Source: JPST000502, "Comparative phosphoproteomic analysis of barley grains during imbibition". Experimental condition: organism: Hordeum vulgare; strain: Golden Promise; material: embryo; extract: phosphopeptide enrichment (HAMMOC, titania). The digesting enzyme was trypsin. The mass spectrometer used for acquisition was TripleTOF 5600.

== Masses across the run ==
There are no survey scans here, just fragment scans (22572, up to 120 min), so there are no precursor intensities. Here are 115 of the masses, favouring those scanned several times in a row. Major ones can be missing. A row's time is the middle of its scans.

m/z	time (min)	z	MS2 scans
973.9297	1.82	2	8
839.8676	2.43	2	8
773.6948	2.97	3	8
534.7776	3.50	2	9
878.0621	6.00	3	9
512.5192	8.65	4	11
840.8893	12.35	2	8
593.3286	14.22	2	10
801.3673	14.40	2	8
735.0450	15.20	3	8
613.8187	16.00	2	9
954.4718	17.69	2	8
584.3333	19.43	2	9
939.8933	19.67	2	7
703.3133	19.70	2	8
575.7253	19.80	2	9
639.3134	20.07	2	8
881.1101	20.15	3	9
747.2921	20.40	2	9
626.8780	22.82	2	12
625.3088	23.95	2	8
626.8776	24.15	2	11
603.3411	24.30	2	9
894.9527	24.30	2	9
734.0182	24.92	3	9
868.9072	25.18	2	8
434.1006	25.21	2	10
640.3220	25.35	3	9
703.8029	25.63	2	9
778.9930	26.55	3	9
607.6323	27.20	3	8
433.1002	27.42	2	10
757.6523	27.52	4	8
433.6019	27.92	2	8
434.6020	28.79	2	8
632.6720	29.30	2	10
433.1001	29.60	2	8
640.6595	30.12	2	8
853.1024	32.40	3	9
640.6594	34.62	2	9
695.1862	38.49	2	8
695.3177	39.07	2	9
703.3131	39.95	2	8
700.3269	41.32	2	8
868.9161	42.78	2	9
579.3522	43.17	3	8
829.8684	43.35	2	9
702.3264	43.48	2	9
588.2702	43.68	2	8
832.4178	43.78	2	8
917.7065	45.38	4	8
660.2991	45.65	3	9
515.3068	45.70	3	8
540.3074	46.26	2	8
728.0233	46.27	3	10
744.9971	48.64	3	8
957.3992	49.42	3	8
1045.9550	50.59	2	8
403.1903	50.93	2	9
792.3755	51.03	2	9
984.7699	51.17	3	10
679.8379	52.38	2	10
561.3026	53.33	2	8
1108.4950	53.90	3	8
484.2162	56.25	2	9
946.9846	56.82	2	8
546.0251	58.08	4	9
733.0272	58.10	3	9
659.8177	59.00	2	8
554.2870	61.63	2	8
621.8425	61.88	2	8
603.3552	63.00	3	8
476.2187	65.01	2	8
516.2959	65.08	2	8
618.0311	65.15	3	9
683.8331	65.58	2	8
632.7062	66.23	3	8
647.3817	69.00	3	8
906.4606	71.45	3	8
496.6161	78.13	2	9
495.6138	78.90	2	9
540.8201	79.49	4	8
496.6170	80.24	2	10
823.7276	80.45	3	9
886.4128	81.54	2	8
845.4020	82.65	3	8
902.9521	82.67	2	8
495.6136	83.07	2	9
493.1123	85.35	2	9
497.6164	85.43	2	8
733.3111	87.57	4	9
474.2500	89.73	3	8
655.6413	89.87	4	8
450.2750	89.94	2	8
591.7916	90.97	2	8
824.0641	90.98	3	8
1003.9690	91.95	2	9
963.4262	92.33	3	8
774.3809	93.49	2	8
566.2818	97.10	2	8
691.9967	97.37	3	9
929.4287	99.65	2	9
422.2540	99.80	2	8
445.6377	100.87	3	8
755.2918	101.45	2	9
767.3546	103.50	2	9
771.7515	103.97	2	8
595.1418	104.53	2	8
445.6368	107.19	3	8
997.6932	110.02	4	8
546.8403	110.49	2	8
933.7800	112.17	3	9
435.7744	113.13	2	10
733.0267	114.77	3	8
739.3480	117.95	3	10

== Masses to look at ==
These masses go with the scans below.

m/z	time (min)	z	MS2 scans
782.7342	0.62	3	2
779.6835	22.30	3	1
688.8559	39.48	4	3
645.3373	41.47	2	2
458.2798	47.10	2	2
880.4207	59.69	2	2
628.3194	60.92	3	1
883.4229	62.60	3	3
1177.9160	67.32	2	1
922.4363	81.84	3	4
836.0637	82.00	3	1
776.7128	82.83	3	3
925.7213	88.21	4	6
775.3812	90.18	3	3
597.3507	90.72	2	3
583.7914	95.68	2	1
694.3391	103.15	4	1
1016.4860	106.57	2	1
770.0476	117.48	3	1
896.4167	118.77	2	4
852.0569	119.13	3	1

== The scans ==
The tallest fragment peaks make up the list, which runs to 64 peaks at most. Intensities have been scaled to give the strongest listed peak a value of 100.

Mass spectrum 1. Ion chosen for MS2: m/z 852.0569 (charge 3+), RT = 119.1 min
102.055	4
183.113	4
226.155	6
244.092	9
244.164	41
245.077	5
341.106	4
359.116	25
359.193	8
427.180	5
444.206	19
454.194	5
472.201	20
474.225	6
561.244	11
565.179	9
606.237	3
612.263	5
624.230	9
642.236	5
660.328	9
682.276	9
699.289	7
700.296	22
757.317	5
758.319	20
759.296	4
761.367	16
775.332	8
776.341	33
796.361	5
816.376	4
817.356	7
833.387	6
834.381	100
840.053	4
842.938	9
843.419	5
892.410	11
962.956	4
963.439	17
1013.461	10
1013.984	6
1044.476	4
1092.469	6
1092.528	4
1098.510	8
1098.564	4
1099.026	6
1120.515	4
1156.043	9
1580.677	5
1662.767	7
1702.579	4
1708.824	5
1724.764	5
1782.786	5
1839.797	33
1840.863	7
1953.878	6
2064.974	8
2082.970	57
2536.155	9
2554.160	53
Sequences that fit: {"GGEDIGTTDVVRDFEAMTVSDDPK": 0.99}
Fragment annotation: y(2) = 244.164, y(3) = 359.193, y(4) = 474.225, y(5) = 561.244, y(6) = 660.328, y(7) = 761.367, y(8) = 892.410, y(9) = 963.439, y(10) = 1092.469, y(15) = 1708.824, y(17)++ = 962.956, y(18)++ = 1013.461, y(19) = 2082.970, y(21)++ = 1156.043, b(3) = 244.092, b(4) = 359.116, b(5) = 472.201, b(11) = 1044.476, b(15)++ = 796.361, b(16) = 1662.767, b(21)++ = 1098.510, y(2)-H2O = 226.155, y(19)-H2O = 2064.974, b(4)-H2O = 341.106, b(5)-H2O = 454.194, b(7)-H2O = 612.263, a(5) = 444.206, prec = 2554.160, imm. E = 102.055

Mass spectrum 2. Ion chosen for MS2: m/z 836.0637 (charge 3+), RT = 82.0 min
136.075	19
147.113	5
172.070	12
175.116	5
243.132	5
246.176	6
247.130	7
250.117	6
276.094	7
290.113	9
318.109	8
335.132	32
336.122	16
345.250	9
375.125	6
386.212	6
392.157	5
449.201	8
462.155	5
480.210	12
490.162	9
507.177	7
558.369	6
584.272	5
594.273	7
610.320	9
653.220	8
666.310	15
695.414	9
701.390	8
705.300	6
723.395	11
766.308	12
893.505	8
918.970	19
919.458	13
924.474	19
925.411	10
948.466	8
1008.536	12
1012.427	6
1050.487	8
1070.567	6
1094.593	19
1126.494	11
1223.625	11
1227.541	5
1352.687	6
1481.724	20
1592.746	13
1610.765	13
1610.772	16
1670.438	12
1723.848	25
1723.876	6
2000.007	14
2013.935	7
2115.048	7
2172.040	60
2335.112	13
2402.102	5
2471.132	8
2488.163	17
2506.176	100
Sequences that fit: {"NGYGDYLIEEEEGLNDHNVVVK": 0.99}
Fragment annotation: y(1) = 147.113, y(2) = 246.176, y(3) = 345.250, y(5) = 558.369, y(6) = 695.414, y(8) = 924.474, y(10) = 1094.593, y(11) = 1223.625, y(12) = 1352.687, y(13) = 1481.724, y(14) = 1610.765, y(15) = 1723.848, y(16)++ = 918.970, y(17) = 2000.007, y(18) = 2115.048, y(19) = 2172.040, y(20) = 2335.112, b(2) = 172.070, b(3) = 335.132, b(4) = 392.157, b(5) = 507.177, y(14)-H2O = 1592.746, b(3)-NH3 = 318.109, b(4)-NH3 = 375.125, b(5)-NH3 = 490.162, b(6)-NH3 = 653.220, b(7)-NH3 = 766.308, prec = 2506.176, int. IE = 243.132, int. GDYL = 449.201, imm. Y = 136.075

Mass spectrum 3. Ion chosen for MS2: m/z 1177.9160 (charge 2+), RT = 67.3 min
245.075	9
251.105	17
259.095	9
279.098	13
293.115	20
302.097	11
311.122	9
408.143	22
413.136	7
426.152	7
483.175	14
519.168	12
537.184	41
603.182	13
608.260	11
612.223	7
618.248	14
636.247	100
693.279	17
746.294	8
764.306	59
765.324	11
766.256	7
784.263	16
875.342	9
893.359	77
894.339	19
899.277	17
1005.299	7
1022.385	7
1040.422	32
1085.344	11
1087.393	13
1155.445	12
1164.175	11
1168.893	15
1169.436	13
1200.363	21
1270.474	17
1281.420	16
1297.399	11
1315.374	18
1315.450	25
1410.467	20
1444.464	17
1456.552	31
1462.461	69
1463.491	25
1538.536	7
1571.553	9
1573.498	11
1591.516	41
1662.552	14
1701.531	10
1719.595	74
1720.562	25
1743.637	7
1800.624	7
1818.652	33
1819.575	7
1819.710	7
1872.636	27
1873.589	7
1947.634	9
Sequences that fit: {"DYEEVGAEFDDGEDGDEGDEY": 0.99}
Fragment annotation: y(2) = 311.122, y(3) = 426.152, y(4) = 483.175, y(5) = 612.223, y(7) = 784.263, y(8) = 899.277, y(10) = 1085.344, y(11) = 1200.363, y(13) = 1462.461, y(14) = 1591.516, y(15) = 1662.552, y(16) = 1719.595, y(17) = 1818.652, b(2) = 279.098, b(3) = 408.143, b(4) = 537.184, b(5) = 636.247, b(6) = 693.279, b(7) = 764.306, b(8) = 893.359, b(9) = 1040.422, b(10) = 1155.445, b(11) = 1270.474, b(13) = 1456.552, b(14) = 1571.553, b(16) = 1743.637, b(17) = 1872.636, y(2)-H2O = 293.115, y(7)-H2O = 766.256, y(12)-H2O = 1297.399, y(13)-H2O = 1444.464, y(14)-H2O = 1573.498, y(17)-H2O = 1800.624, b(4)-H2O = 519.168, b(5)-H2O = 618.248, b(7)-H2O = 746.294, b(8)-H2O = 875.342, a(2) = 251.105, a(5) = 608.260, prec-H2O++ = 1168.893, int. ED = 245.075, int. EE = 259.095, int. DGE = 302.097

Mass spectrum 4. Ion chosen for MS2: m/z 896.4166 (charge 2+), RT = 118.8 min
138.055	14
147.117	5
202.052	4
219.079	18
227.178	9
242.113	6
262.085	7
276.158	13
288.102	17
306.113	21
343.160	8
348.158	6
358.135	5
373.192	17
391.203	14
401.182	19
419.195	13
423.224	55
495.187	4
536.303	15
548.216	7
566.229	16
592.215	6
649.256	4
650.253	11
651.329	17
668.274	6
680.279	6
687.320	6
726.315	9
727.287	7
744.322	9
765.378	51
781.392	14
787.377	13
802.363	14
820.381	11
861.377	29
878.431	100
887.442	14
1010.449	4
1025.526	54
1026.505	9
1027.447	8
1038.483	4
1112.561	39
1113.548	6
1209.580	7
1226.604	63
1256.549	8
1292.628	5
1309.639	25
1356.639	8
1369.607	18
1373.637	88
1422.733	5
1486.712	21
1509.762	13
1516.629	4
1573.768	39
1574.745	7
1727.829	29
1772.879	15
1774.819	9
Sequences that fit: {"AM[Oxidation]SIM[Oxidation]NSFINDIFEK": 0.99}
Fragment annotation: y(2) = 276.158, y(3) = 423.224, y(4) = 536.303, y(5) = 651.329, y(6) = 765.378, y(8) = 1025.526, y(9) = 1112.561, y(10) = 1226.604, y(11) = 1373.637, y(11)++ = 687.320, y(12) = 1486.712, y(13) = 1573.768, y(13)++ = 787.377, b(2) = 219.079, b(3) = 306.113, b(4) = 419.195, b(5) = 566.229, b(6) = 680.279, b(9) = 1027.447, b(11) = 1256.549, b(12) = 1369.607, y(10)-NH3 = 1209.580, y(11)-CH4SO = 1309.639, y(11)-NH3 = 1356.639, y(13)-CH4SO = 1509.762, b(3)-CH4SO = 242.113, b(3)-H2O = 288.102, b(4)-H2O = 401.182, b(5)-H2O = 548.216, b(9)-NH3 = 1010.449, a(4) = 391.203, int. M[Oxidation]N = 262.085, int. IND = 343.160, int. M[Oxidation]SI = 348.158

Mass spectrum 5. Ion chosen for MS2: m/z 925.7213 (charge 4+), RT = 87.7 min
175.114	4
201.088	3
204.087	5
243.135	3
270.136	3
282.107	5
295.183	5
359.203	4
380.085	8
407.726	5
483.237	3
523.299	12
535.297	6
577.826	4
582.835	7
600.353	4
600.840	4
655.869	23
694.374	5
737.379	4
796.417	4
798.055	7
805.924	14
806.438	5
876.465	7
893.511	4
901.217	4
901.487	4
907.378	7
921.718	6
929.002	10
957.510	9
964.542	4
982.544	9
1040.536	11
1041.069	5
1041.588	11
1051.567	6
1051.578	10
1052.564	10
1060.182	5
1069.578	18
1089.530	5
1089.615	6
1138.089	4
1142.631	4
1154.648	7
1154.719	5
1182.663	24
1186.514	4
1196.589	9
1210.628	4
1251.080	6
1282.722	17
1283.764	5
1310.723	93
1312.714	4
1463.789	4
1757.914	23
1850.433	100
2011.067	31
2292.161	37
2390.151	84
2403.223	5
Sequences that fit: {"APTPRPPPPASLQPDS[Phospho]PGVFFTNAAAAAPLGSAHRR": 0.90}
Fragment annotation: y(8) = 893.511, y(9) = 964.542, y(15) = 1463.789, y(16)++ = 805.924, y(17) = 1757.914, y(18)++ = 929.002, y(19)++ = 957.510, y(20) = 2011.067, y(21)++ = 1089.530, y(23) = 2390.151, b(5) = 523.299, b(7)++ = 359.203, b(8)++ = 407.726, b(10) = 982.544, b(11) = 1069.578, b(11)++ = 535.297, b(12) = 1182.663, b(13) = 1310.723, b(13)++ = 655.869, y(8)-NH3 = 876.465, y(21)-H3PO4++ = 1040.536, y(23)-H3PO4 = 2292.161, y(24)-H3PO4++ = 1210.628, y(24)-NH3++ = 1251.080, b(11)-H2O = 1051.567, b(11)-NH3 = 1052.564, b(12)-H2O++ = 582.835, b(16)-H3PO4++ = 796.417, a(11) = 1041.588, a(13) = 1282.722, prec-H3PO4++++ = 901.217, prec++ = 1850.433, int. PDS[Phospho] = 380.085

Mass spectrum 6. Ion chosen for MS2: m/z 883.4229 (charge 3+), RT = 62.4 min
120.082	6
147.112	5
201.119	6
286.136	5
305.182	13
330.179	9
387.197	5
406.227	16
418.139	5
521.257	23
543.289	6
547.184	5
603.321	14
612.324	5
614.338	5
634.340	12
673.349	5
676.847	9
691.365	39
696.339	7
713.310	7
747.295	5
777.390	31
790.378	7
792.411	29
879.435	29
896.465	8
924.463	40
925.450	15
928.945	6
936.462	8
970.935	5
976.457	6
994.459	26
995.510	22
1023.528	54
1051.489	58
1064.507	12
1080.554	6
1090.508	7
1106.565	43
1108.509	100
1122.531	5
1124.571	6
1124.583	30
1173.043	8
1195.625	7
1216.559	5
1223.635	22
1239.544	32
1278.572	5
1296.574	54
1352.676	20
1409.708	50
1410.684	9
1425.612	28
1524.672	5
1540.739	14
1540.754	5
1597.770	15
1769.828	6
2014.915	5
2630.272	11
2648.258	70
Sequences that fit: {"AVSREAYFVTVEGMGGDSTGLDTSAK": 0.99}
Fragment annotation: y(1) = 147.112, y(3) = 305.182, y(4) = 406.227, y(5) = 521.257, y(6) = 634.340, y(7) = 691.365, y(8) = 792.411, y(9) = 879.435, y(10) = 994.459, y(11) = 1051.489, y(12) = 1108.509, y(13) = 1239.544, y(14) = 1296.574, y(15) = 1425.612, y(15)++ = 713.310, y(16) = 1524.672, b(5) = 543.289, b(7) = 777.390, b(8) = 924.463, b(9) = 1023.528, b(10) = 1124.571, b(11) = 1223.635, b(11)++ = 612.324, b(12) = 1352.676, b(12)++ = 676.847, b(13) = 1409.708, b(14) = 1540.739, b(15) = 1597.770, b(17) = 1769.828, b(20) = 2014.915, b(21)++ = 1064.507, y(7)-H2O = 673.349, y(10)-H2O = 976.457, y(12)-H2O = 1090.508, y(14)-H2O = 1278.572, b(10)-H2O = 1106.565, b(11)-H2O++ = 603.321, b(15)-H2O++ = 790.378, b(19)-NH3++ = 970.935, a(8) = 896.465, prec = 2648.258, imm. F = 120.082

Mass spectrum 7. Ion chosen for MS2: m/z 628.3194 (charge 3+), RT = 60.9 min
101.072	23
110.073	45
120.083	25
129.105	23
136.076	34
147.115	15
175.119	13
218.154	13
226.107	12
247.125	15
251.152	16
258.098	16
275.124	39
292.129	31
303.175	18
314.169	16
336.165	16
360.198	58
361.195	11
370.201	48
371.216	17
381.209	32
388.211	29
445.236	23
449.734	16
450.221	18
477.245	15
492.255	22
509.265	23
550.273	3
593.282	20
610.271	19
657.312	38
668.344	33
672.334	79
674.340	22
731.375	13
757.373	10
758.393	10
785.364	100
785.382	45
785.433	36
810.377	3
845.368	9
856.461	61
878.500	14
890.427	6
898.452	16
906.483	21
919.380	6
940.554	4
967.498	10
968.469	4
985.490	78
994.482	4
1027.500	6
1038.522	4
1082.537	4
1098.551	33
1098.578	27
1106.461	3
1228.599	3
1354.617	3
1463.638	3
Sequences that fit: {"HHIGPDQIEALYQYAK": 0.99}
Fragment annotation: y(1) = 147.115, y(3) = 381.209, y(4) = 509.265, y(5) = 672.334, y(6) = 785.433, y(7) = 856.461, y(8) = 985.490, y(9) = 1098.578, b(2) = 275.124, b(3) = 388.211, b(4) = 445.236, b(6) = 657.312, b(7) = 785.364, b(8) = 898.452, b(8)++ = 449.734, b(9) = 1027.500, b(10) = 1098.551, y(4)-NH3 = 492.255, y(8)-H2O = 967.498, y(8)-NH3 = 968.469, b(3)-H2O = 370.201, a(7) = 757.373, int. HI = 251.152, int. YQ = 292.129, int. IEA = 314.169, imm. Q = 101.072, imm. H = 110.073, imm. Y = 136.076

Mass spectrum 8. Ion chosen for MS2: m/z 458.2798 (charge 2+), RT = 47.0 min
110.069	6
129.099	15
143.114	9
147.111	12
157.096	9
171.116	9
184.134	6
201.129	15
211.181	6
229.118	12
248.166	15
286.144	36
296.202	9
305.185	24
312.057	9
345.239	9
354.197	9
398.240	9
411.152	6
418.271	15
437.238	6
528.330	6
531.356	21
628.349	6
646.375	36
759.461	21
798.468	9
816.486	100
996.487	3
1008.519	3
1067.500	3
Sequences that fit: {"VGLDLLGTK": 0.99}
Fragment annotation: y(1) = 147.111, y(3) = 305.185, y(4) = 418.271, y(5) = 531.356, y(6) = 646.375, y(7) = 759.461, y(8) = 816.486, b(2) = 157.096, y(8)-H2O = 798.468, int. LD = 229.118

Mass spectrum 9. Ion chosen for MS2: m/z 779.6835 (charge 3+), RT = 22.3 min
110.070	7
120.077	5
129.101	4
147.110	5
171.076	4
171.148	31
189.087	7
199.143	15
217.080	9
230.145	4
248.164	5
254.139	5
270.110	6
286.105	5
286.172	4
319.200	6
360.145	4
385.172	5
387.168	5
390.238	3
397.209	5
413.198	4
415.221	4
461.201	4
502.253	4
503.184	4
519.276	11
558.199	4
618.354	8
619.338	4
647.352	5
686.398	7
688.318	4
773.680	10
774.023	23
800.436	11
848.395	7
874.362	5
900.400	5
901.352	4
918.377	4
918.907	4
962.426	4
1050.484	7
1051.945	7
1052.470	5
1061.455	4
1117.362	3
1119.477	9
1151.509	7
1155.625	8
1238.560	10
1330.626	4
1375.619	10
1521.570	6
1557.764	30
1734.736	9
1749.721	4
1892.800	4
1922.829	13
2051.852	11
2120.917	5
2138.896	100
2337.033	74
Sequences that fit: {"VVSESTTEEHSTW[Oxidation]DDVEAATK": 0.90}
Fragment annotation: y(1) = 147.110, y(2) = 248.164, y(3) = 319.200, y(4) = 390.238, y(5) = 519.276, y(6) = 618.354, y(8) = 848.395, y(9) = 1050.484, y(10) = 1151.509, y(11) = 1238.560, y(12) = 1375.619, y(12)++ = 688.318, y(15) = 1734.736, y(17) = 1922.829, y(18) = 2051.852, y(19) = 2138.896, y(20)++ = 1119.477, b(2) = 199.143, b(3) = 286.172, b(4) = 415.221, b(5) = 502.253, b(9) = 962.426, y(1)-H2O = 129.101, y(19)-H2O = 2120.917, y(19)-NH3++ = 1061.455, b(4)-H2O = 397.209, a(2) = 171.148, prec-H2O+++ = 773.680, prec-NH3+++ = 774.023, prec = 2337.033, int. ST-H2O = 171.076, int. ST = 189.087, int. SE = 217.080, imm. H = 110.070

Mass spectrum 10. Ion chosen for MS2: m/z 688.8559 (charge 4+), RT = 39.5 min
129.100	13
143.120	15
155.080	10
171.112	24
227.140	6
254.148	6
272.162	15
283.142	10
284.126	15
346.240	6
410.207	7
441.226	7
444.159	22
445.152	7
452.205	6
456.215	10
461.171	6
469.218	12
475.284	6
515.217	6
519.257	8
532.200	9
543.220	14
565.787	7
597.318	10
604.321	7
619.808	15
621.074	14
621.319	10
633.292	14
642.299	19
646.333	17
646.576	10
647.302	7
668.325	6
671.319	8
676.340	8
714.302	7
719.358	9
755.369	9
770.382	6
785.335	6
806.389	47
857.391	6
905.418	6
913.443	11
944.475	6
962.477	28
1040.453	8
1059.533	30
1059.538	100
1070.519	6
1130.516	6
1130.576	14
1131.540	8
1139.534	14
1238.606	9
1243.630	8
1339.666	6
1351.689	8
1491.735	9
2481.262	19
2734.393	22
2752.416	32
Sequences that fit: {"VATPANWKPGEC[Carbamidomethyl]VVIAPGVSDEEAKK": 0.90}
Fragment annotation: y(3) = 346.240, y(4) = 475.284, y(5) = 604.321, y(6) = 719.358, y(7) = 806.389, y(9) = 962.477, y(10) = 1059.533, y(11) = 1130.576, y(11)++ = 565.787, y(12) = 1243.630, y(23) = 2481.262, b(2) = 171.112, b(3) = 272.162, b(14)++ = 755.369, y(1)-H2O = 129.100, y(9)-H2O = 944.475, b(3)-H2O = 254.148, b(12)-H2O++ = 647.302, b(14)-H2O = 1491.735, a(2) = 143.120, int. PAN = 283.142, int. PGE = 284.126, int. DEEA = 445.152, int. PANW = 469.218, int. PGEC[Carbamidomethyl]V = 543.220, int. PANWK = 597.318

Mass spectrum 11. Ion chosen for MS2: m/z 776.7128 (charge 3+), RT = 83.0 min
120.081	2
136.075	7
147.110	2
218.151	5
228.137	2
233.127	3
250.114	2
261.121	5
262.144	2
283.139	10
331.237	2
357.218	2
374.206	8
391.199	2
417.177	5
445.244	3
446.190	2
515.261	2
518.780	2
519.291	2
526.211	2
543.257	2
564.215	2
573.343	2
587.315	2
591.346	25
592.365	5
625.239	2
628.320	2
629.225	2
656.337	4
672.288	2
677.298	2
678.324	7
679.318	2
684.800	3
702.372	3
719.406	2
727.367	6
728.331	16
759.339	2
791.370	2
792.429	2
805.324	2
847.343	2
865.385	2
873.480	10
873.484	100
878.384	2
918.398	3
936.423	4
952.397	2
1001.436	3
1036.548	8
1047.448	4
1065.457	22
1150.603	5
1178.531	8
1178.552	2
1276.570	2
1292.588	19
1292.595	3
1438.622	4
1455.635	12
Sequences that fit: {"LPEW[Trp->Kynurenin]M[Oxidation]TSAELNYPGQPYLAK": 0.80}
Fragment annotation: y(1) = 147.110, y(2) = 218.151, y(3) = 331.237, y(5) = 591.346, y(6) = 719.406, y(8) = 873.484, y(9) = 1036.548, y(9)++ = 518.780, y(10) = 1150.603, b(5) = 677.298, b(7) = 865.385, b(8) = 936.423, b(9) = 1065.457, b(10) = 1178.531, b(11) = 1292.588, b(12) = 1455.635, y(6)-NH3 = 702.372, b(8)-H2O = 918.398, b(9)-H2O = 1047.448, b(12)-NH3 = 1438.622, int. LN = 228.137, int. YP-CO = 233.127, int. YP = 261.121, int. PGQ = 283.139, int. PYL = 374.206, int. LNY = 391.199, int. PEW[Trp->Kynurenin] = 417.177, int. PYLA = 445.244, int. PGQPY = 543.257, int. PEW[Trp->Kynurenin]M[Oxidation] = 564.215, int. PGQPYL = 656.337, imm. Y = 136.075

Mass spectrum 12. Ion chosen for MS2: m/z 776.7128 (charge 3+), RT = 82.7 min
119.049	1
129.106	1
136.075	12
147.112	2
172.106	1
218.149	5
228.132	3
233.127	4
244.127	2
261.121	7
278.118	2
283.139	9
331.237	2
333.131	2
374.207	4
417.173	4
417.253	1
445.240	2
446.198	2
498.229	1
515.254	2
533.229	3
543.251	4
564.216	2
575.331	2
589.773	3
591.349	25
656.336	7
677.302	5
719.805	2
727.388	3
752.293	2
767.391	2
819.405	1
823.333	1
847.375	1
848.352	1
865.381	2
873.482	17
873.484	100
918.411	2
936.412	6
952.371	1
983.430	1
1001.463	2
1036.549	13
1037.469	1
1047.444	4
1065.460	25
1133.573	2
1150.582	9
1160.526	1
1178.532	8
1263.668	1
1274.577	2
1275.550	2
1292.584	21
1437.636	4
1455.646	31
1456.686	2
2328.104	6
Sequences that fit: {"LPEW[Trp->Kynurenin]M[Oxidation]TSAELNYPGQPYLAK": 0.80}
Fragment annotation: y(1) = 147.112, y(2) = 218.149, y(3) = 331.237, y(5) = 591.349, y(8) = 873.482, y(9) = 1036.549, y(10) = 1150.582, y(11) = 1263.668, b(5) = 677.302, b(7) = 865.381, b(8) = 936.412, b(9) = 1065.460, b(10) = 1178.532, b(11) = 1292.584, b(12) = 1455.646, y(10)-NH3 = 1133.573, y(14)-NH3++ = 767.391, b(7)-H2O = 847.375, b(8)-H2O = 918.411, b(9)-CH4SO = 1001.463, b(9)-H2O = 1047.444, b(10)-H2O = 1160.526, b(11)-H2O = 1274.577, b(11)-NH3 = 1275.550, b(12)-H2O = 1437.636, prec = 2328.104, int. LN = 228.132, int. YP-CO = 233.127, int. YP = 261.121, int. PGQ = 283.139, int. PYL = 374.207, int. PEW[Trp->Kynurenin] = 417.173, int. PEW[Trp->Kynurenin]M[Oxidation] = 564.216, int. PGQPYL = 656.336, int. PEW[Trp->Kynurenin]M[Oxidation]TS = 752.293, imm. Y = 136.075

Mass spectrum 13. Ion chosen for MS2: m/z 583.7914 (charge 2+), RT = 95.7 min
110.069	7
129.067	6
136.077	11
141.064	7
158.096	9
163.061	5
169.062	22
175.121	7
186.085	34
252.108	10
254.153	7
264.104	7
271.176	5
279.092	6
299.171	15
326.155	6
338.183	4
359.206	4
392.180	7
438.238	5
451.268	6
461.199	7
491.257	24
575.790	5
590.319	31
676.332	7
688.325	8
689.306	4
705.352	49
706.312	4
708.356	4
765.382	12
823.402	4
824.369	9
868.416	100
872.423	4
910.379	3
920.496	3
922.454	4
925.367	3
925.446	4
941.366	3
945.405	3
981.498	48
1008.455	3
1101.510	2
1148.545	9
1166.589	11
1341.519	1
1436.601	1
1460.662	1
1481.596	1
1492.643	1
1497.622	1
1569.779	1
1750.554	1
Sequences that fit: {"GQIYDVTQSR": 0.99}
Fragment annotation: y(1) = 175.121, y(4) = 491.257, y(5) = 590.319, y(6) = 705.352, y(7) = 868.416, y(8) = 981.498, b(2) = 186.085, b(3) = 299.171, b(6) = 676.332, y(6)-NH3 = 688.325, b(2)-NH3 = 169.062, a(3) = 271.176, int. IYD = 392.180, imm. Y = 136.077

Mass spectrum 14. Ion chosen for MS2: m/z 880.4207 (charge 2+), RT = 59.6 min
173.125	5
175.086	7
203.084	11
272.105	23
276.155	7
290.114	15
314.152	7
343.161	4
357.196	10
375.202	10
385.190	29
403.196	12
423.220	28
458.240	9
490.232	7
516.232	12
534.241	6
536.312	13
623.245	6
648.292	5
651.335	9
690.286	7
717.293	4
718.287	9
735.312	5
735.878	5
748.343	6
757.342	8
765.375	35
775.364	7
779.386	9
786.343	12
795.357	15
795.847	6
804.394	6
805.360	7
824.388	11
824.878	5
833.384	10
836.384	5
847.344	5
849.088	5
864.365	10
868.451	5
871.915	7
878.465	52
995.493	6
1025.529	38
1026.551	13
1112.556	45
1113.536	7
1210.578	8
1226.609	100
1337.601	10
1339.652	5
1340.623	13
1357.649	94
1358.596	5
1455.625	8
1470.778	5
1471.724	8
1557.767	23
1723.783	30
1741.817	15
Relative to scan 4, the neutral mass is about 31.99 Da lighter. Recurring here: scan 4's y(2), y(3), y(4), y(5), y(6), y(8), y(9) and y(10). Shifted by that mass: that scan's b(5) to 534.241, b(6) to 648.292, b(12) to 1337.601.
Sequences that fit: {"AMSIMNSFINDIFEK": 0.99}
Fragment annotation: y(2) = 276.155, y(3) = 423.220, y(4) = 536.312, y(5) = 651.335, y(6) = 765.375, y(7) = 878.465, y(8) = 1025.529, y(9) = 1112.556, y(10) = 1226.609, y(11) = 1357.649, y(12)++ = 735.878, y(13) = 1557.767, y(13)++ = 779.386, b(2) = 203.084, b(3) = 290.114, b(4) = 403.196, b(5) = 534.241, b(6) = 648.292, b(7) = 735.312, b(12) = 1337.601, y(6)-NH3 = 748.343, y(11)-H2O = 1339.652, y(11)-NH3 = 1340.623, y(14)-NH3++ = 836.384, b(3)-H2O = 272.105, b(4)-H2O = 385.190, b(5)-H2O = 516.232, b(7)-H2O = 717.293, b(7)-NH3 = 718.287, b(8)-H2O = 864.365, prec-NH3++ = 871.915, int. IND = 343.161, int. FIN = 375.202, int. FIND = 490.232

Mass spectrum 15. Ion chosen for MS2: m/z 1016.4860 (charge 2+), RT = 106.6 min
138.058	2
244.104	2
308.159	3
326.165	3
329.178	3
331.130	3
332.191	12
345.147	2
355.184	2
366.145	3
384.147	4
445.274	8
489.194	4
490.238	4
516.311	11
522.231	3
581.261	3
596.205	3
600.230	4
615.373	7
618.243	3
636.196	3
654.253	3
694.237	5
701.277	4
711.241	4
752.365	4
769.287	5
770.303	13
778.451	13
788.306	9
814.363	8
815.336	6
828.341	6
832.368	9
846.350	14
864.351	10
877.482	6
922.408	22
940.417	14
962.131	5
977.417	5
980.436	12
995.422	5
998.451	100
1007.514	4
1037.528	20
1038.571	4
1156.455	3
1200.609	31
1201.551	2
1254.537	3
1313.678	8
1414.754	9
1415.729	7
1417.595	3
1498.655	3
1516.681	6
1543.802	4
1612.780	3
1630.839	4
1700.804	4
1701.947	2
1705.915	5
Sequences that fit: {"GTNESETLYC[Carbamidomethyl]VYVAIGQK": 0.99}
Fragment annotation: y(3) = 332.191, y(4) = 445.274, y(5) = 516.311, y(6) = 615.373, y(7) = 778.451, y(9) = 1037.528, y(10) = 1200.609, y(11) = 1313.678, y(12) = 1414.754, y(13) = 1543.802, y(14) = 1630.839, b(5) = 489.194, b(6) = 618.243, b(8) = 832.368, b(9) = 995.422, b(11) = 1254.537, b(12) = 1417.595, b(13) = 1516.681, b(15) = 1700.804, y(14)-H2O = 1612.780, b(4)-H2O = 384.147, b(6)-H2O = 600.230, b(7)-H2O = 701.277, b(8)-H2O = 814.363, b(8)-NH3 = 815.336, b(9)-H2O = 977.417, b(13)-H2O = 1498.655

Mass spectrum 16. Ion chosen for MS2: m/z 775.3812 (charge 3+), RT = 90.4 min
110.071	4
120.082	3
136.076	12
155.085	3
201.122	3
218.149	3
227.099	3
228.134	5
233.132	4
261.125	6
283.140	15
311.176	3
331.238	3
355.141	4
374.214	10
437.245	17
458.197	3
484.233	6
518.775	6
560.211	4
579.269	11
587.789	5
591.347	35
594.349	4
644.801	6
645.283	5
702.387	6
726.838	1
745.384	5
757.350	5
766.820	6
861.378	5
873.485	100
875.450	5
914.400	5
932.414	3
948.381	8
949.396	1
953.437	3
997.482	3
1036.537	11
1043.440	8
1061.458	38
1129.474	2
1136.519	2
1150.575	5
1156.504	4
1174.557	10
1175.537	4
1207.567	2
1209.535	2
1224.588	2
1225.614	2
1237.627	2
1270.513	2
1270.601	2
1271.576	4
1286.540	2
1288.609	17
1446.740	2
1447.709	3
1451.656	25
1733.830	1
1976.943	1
Sequences that fit: {"LPEWM[Oxidation]TSAELNYPGQPYLAK": 0.90}
Fragment annotation: y(2) = 218.149, y(3) = 331.238, y(5) = 591.347, y(8) = 873.485, y(8)++ = 437.245, y(9) = 1036.537, y(9)++ = 518.775, y(10) = 1150.575, b(7) = 861.378, b(8) = 932.414, b(9) = 1061.458, b(10) = 1174.557, b(11) = 1288.609, b(12) = 1451.656, y(2)-NH3 = 201.122, y(6)-NH3 = 702.387, y(13)-NH3 = 1446.740, b(8)-H2O = 914.400, b(9)-H2O = 1043.440, b(11)-CH4SO = 1224.588, b(11)-H2O = 1270.601, b(11)-NH3 = 1271.576, int. LN = 228.134, int. YP = 261.125, int. PGQ = 283.140, imm. Y = 136.076

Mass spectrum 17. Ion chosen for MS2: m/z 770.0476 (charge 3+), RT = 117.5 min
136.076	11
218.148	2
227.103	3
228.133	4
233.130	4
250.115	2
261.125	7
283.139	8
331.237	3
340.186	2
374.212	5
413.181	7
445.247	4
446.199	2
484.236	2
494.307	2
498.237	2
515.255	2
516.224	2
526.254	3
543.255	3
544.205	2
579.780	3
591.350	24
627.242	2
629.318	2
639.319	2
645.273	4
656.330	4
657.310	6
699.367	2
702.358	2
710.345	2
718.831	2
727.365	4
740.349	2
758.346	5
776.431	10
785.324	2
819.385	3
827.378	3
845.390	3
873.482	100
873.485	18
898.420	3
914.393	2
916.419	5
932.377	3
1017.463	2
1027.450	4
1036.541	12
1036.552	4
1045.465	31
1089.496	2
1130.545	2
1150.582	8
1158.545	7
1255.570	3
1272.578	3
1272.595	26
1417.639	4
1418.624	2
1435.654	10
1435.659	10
Against scan 16, the neutral mass is about 16.00 Da lighter. Shared peaks include that scan's y(2), y(3), y(5), y(8), y(9) and y(10). Moved by the same mass: that scan's b(7) to 845.390, b(8) to 916.419, b(9) to 1045.465, b(10) to 1158.545, b(11) to 1272.595.
Sequences that fit: {"LPEWMTSAELNYPGQPYLAK": 0.98}
Fragment annotation: y(2) = 218.148, y(3) = 331.237, y(4) = 494.307, y(5) = 591.350, y(7) = 776.431, y(8) = 873.482, y(9) = 1036.541, y(10) = 1150.582, b(3) = 340.186, b(5) = 657.310, b(6) = 758.346, b(7) = 845.390, b(8) = 916.419, b(9) = 1045.465, b(10) = 1158.545, b(11) = 1272.595, b(12) = 1435.654, y(19)-NH3++ = 1089.496, b(6)-H2O = 740.349, b(7)-H2O = 827.378, b(8)-H2O = 898.420, b(9)-H2O = 1027.450, b(11)-NH3 = 1255.570, b(12)-H2O = 1417.639, b(12)-NH3 = 1418.624, a(9) = 1017.463, int. PE = 227.103, int. LN = 228.133, int. YP-CO = 233.130, int. YP = 261.125, int. PGQ = 283.139, int. PEW = 413.181, int. PYLA = 445.247, int. PGQPY = 543.255, int. PEWMT = 645.273, imm. Y = 136.076

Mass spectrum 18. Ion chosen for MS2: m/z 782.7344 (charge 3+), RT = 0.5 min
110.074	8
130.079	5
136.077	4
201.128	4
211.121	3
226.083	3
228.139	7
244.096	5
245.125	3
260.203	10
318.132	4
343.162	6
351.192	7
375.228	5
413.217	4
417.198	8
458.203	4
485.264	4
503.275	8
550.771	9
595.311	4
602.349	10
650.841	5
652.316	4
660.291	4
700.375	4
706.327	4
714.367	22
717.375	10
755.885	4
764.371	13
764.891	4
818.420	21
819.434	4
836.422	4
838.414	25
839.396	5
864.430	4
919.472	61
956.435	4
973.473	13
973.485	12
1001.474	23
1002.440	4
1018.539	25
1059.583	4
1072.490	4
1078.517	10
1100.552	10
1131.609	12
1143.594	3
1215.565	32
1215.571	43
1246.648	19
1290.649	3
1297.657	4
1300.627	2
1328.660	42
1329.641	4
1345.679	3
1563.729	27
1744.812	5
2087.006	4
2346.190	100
Sequences that fit: {"HGRPFWGYVDLVTTDVQDIK": 0.99}
Fragment annotation: y(3) = 375.228, y(4) = 503.275, y(5) = 602.349, y(6) = 717.375, y(7) = 818.420, y(8) = 919.472, y(9) = 1018.539, y(10) = 1131.609, y(11) = 1246.648, b(3) = 351.192, b(5) = 595.311, b(7) = 838.414, b(8) = 1001.474, b(9) = 1100.552, b(9)++ = 550.771, b(10) = 1215.571, b(11) = 1328.660, b(12)++ = 714.367, b(13)++ = 764.891, b(15) = 1744.812, b(18) = 2087.006, y(4)-H2O = 485.264, b(6)-NH3 = 764.371, b(13)-H2O++ = 755.885, a(8) = 973.473, prec = 2346.190, int. TTD = 318.132, int. DVQ = 343.162, int. VTTD = 417.198, imm. H = 110.074, imm. Y = 136.077

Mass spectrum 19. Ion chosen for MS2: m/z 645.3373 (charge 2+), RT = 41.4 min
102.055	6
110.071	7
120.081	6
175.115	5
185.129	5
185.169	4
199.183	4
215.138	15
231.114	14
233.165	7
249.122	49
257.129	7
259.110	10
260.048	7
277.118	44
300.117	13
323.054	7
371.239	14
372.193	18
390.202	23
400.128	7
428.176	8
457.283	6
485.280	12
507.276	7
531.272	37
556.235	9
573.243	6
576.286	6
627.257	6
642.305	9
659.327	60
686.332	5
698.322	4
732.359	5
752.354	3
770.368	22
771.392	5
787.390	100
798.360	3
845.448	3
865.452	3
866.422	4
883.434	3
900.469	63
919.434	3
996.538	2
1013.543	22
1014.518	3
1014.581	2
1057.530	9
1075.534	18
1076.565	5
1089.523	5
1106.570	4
Sequences that fit: {"EFLLQQC[Carbamidomethyl]RPV": 0.99}
Fragment annotation: y(2) = 215.138, y(3) = 371.239, y(4) = 531.272, y(5) = 659.327, y(6) = 787.390, y(7) = 900.469, y(8)++ = 507.276, b(2) = 277.118, b(3) = 390.202, b(7) = 919.434, b(8) = 1075.534, y(5)-NH3 = 642.305, b(2)-H2O = 259.110, b(3)-H2O = 372.193, b(8)-H2O = 1057.530, a(1) = 102.055, a(2) = 249.122, imm. F = 120.081

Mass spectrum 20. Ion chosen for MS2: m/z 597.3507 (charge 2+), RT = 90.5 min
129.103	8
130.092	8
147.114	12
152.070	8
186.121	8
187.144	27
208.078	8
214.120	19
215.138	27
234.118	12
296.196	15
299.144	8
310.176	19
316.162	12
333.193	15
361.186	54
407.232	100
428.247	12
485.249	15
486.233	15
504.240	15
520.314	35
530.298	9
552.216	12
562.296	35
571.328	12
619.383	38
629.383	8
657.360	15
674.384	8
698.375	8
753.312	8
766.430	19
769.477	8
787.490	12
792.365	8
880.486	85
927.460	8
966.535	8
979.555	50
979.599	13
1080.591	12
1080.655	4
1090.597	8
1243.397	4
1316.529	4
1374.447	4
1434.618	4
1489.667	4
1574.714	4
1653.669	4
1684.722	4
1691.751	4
Sequences that fit: {"LTVNFVLPYK": 0.99}
Fragment annotation: y(1) = 147.114, y(2) = 310.176, y(3) = 407.232, y(4) = 520.314, y(5) = 619.383, y(7) = 880.486, y(8) = 979.555, y(9) = 1080.591, b(2) = 215.138, b(4) = 428.247, b(6) = 674.384, y(1)-H2O = 129.103, b(3)-H2O = 296.196, b(6)-NH3 = 657.360, a(2) = 187.144, int. VN-CO = 186.121, int. VN = 214.120, int. VNF = 361.186

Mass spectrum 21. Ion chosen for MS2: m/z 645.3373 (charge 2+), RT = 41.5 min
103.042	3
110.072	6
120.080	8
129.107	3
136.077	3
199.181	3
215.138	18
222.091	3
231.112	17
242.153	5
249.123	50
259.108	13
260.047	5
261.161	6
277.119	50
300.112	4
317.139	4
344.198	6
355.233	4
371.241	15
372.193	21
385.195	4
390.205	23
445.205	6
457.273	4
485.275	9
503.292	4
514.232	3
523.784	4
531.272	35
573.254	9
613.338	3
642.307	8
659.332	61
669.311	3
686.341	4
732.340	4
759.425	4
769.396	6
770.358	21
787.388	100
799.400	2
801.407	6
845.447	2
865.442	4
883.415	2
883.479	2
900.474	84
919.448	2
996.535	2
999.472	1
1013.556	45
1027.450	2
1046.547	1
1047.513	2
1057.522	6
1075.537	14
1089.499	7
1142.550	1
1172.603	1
The same precursor as scan 19 and at about the same time. Recurring here: that scan's b(7), b(8), y(2), y(3), y(4), y(5), y(6) and y(7).
Sequences that fit: {"EFLLQQC[Carbamidomethyl]RPV": 0.99}
Fragment annotation: y(2) = 215.138, y(3) = 371.241, y(4) = 531.272, y(5) = 659.332, y(6) = 787.388, y(7) = 900.474, y(8) = 1013.556, b(2) = 277.119, b(3) = 390.205, b(4) = 503.292, b(7) = 919.448, b(8) = 1075.537, b(9) = 1172.603, y(5)-NH3 = 642.307, y(6)-NH3 = 770.358, y(8)-NH3 = 996.535, b(2)-H2O = 259.108, b(3)-H2O = 372.193, b(4)-H2O = 485.275, b(5)-H2O = 613.338, b(8)-H2O = 1057.522, a(2) = 249.123, int. LQ = 242.153, int. FL = 261.161, int. C[Carbamidomethyl]R = 317.139, int. LLQ = 355.233, int. QQC[Carbamidomethyl]R = 573.254, imm. F = 120.080

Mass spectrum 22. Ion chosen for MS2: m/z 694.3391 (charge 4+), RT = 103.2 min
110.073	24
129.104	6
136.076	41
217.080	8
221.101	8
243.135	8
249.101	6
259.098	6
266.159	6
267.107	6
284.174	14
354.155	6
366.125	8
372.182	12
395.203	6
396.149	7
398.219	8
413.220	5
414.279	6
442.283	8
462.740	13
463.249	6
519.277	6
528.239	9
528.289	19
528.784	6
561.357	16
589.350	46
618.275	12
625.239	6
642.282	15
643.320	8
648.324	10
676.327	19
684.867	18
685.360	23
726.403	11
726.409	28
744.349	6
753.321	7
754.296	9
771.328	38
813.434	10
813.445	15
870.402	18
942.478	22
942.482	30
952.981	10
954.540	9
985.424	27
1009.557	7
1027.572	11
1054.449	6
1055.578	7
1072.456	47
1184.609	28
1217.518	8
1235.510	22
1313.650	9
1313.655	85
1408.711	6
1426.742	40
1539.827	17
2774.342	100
Sequences that fit: {"RLTAFHSEIEELLYSDVENDEHK": 0.99}
Fragment annotation: y(2) = 284.174, y(3) = 413.220, y(4) = 528.239, y(5) = 642.282, y(6) = 771.328, y(7) = 870.402, y(8) = 985.424, y(9) = 1072.456, y(10) = 1235.510, b(4) = 442.283, b(5) = 589.350, b(6) = 726.403, b(7) = 813.434, b(8) = 942.478, b(9) = 1055.578, b(9)++ = 528.289, b(10) = 1184.609, b(11) = 1313.650, b(12) = 1426.742, b(13) = 1539.827, b(16)++ = 952.981, y(1)-H2O = 129.104, y(3)-H2O = 395.203, y(6)-H2O = 753.321, y(6)-NH3 = 754.296, y(9)-H2O = 1054.449, y(10)-H2O = 1217.518, b(7)-H2O++ = 398.219, b(8)-H2O++ = 462.740, b(9)-H2O++ = 519.277, b(11)-H2O++ = 648.324, b(12)-H2O = 1408.711, a(9) = 1027.572, prec = 2774.342, int. EI = 243.135, imm. H = 110.073, imm. Y = 136.076

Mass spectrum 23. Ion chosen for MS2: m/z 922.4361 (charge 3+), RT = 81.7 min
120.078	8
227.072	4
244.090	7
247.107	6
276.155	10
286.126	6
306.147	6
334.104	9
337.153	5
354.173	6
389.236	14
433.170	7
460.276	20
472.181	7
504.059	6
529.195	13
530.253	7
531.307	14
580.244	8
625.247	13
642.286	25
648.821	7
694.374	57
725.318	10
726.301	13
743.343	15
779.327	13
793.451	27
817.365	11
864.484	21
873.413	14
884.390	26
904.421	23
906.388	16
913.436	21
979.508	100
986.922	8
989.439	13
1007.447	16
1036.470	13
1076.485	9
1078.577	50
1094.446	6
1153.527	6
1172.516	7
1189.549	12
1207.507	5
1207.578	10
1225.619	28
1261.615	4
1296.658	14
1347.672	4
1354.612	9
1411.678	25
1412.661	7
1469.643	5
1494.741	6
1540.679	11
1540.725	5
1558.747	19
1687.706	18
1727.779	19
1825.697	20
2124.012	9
Sequences that fit: {"DQNNGLTYTSLFDAM[Oxidation]VDAVYAALEK": 0.99}
Fragment annotation: y(2) = 276.155, y(3) = 389.236, y(4) = 460.276, y(5) = 531.307, y(6) = 694.374, y(7) = 793.451, y(8) = 864.484, y(9) = 979.508, y(10) = 1078.577, y(11) = 1225.619, y(12) = 1296.658, y(12)++ = 648.821, y(13) = 1411.678, y(14) = 1558.747, y(19) = 2124.012, y(23)++ = 1261.615, b(2) = 244.090, b(4) = 472.181, b(5) = 529.195, b(6) = 642.286, b(7) = 743.343, b(8) = 906.388, b(9) = 1007.447, b(11) = 1207.578, b(12) = 1354.612, b(13) = 1469.643, b(14) = 1540.679, b(15) = 1687.706, y(13)-CH4SO = 1347.672, y(14)-CH4SO = 1494.741, y(14)-H2O = 1540.725, b(6)-NH3 = 625.247, b(7)-H2O = 725.318, b(7)-NH3 = 726.301, b(9)-H2O = 989.439, b(10)-H2O = 1076.485, b(11)-H2O = 1189.549, int. YAA = 306.147, int. DAM[Oxidation] = 334.104, imm. F = 120.078

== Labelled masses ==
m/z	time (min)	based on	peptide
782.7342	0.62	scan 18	HGRPFWGYVDLVTTDVQDIK
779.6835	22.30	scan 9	VVSESTTEEHSTW[Oxidation]DDVEAATK
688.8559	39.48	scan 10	VATPANWKPGEC[Carbamidomethyl]VVIAPGVSDEEAKK
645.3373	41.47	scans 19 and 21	EFLLQQC[Carbamidomethyl]RPV
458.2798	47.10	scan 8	VGLDLLGTK
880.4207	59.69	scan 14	AMSIMNSFINDIFEK
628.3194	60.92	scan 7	HHIGPDQIEALYQYAK
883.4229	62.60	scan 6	AVSREAYFVTVEGMGGDSTGLDTSAK
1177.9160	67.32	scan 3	DYEEVGAEFDDGEDGDEGDEY
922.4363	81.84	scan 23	DQNNGLTYTSLFDAM[Oxidation]VDAVYAALEK
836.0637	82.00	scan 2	NGYGDYLIEEEEGLNDHNVVVK
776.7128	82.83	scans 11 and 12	LPEW[Trp->Kynurenin]M[Oxidation]TSAELNYPGQPYLAK (uncertain)
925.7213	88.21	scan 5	APTPRPPPPASLQPDS[Phospho]PGVFFTNAAAAAPLGSAHRR
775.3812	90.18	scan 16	LPEWM[Oxidation]TSAELNYPGQPYLAK
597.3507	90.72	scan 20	LTVNFVLPYK
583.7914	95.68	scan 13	GQIYDVTQSR
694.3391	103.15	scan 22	RLTAFHSEIEELLYSDVENDEHK
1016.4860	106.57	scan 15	GTNESETLYC[Carbamidomethyl]VYVAIGQK
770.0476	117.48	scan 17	LPEWMTSAELNYPGQPYLAK
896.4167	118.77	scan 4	AM[Oxidation]SIM[Oxidation]NSFINDIFEK
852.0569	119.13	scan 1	GGEDIGTTDVVRDFEAMTVSDDPK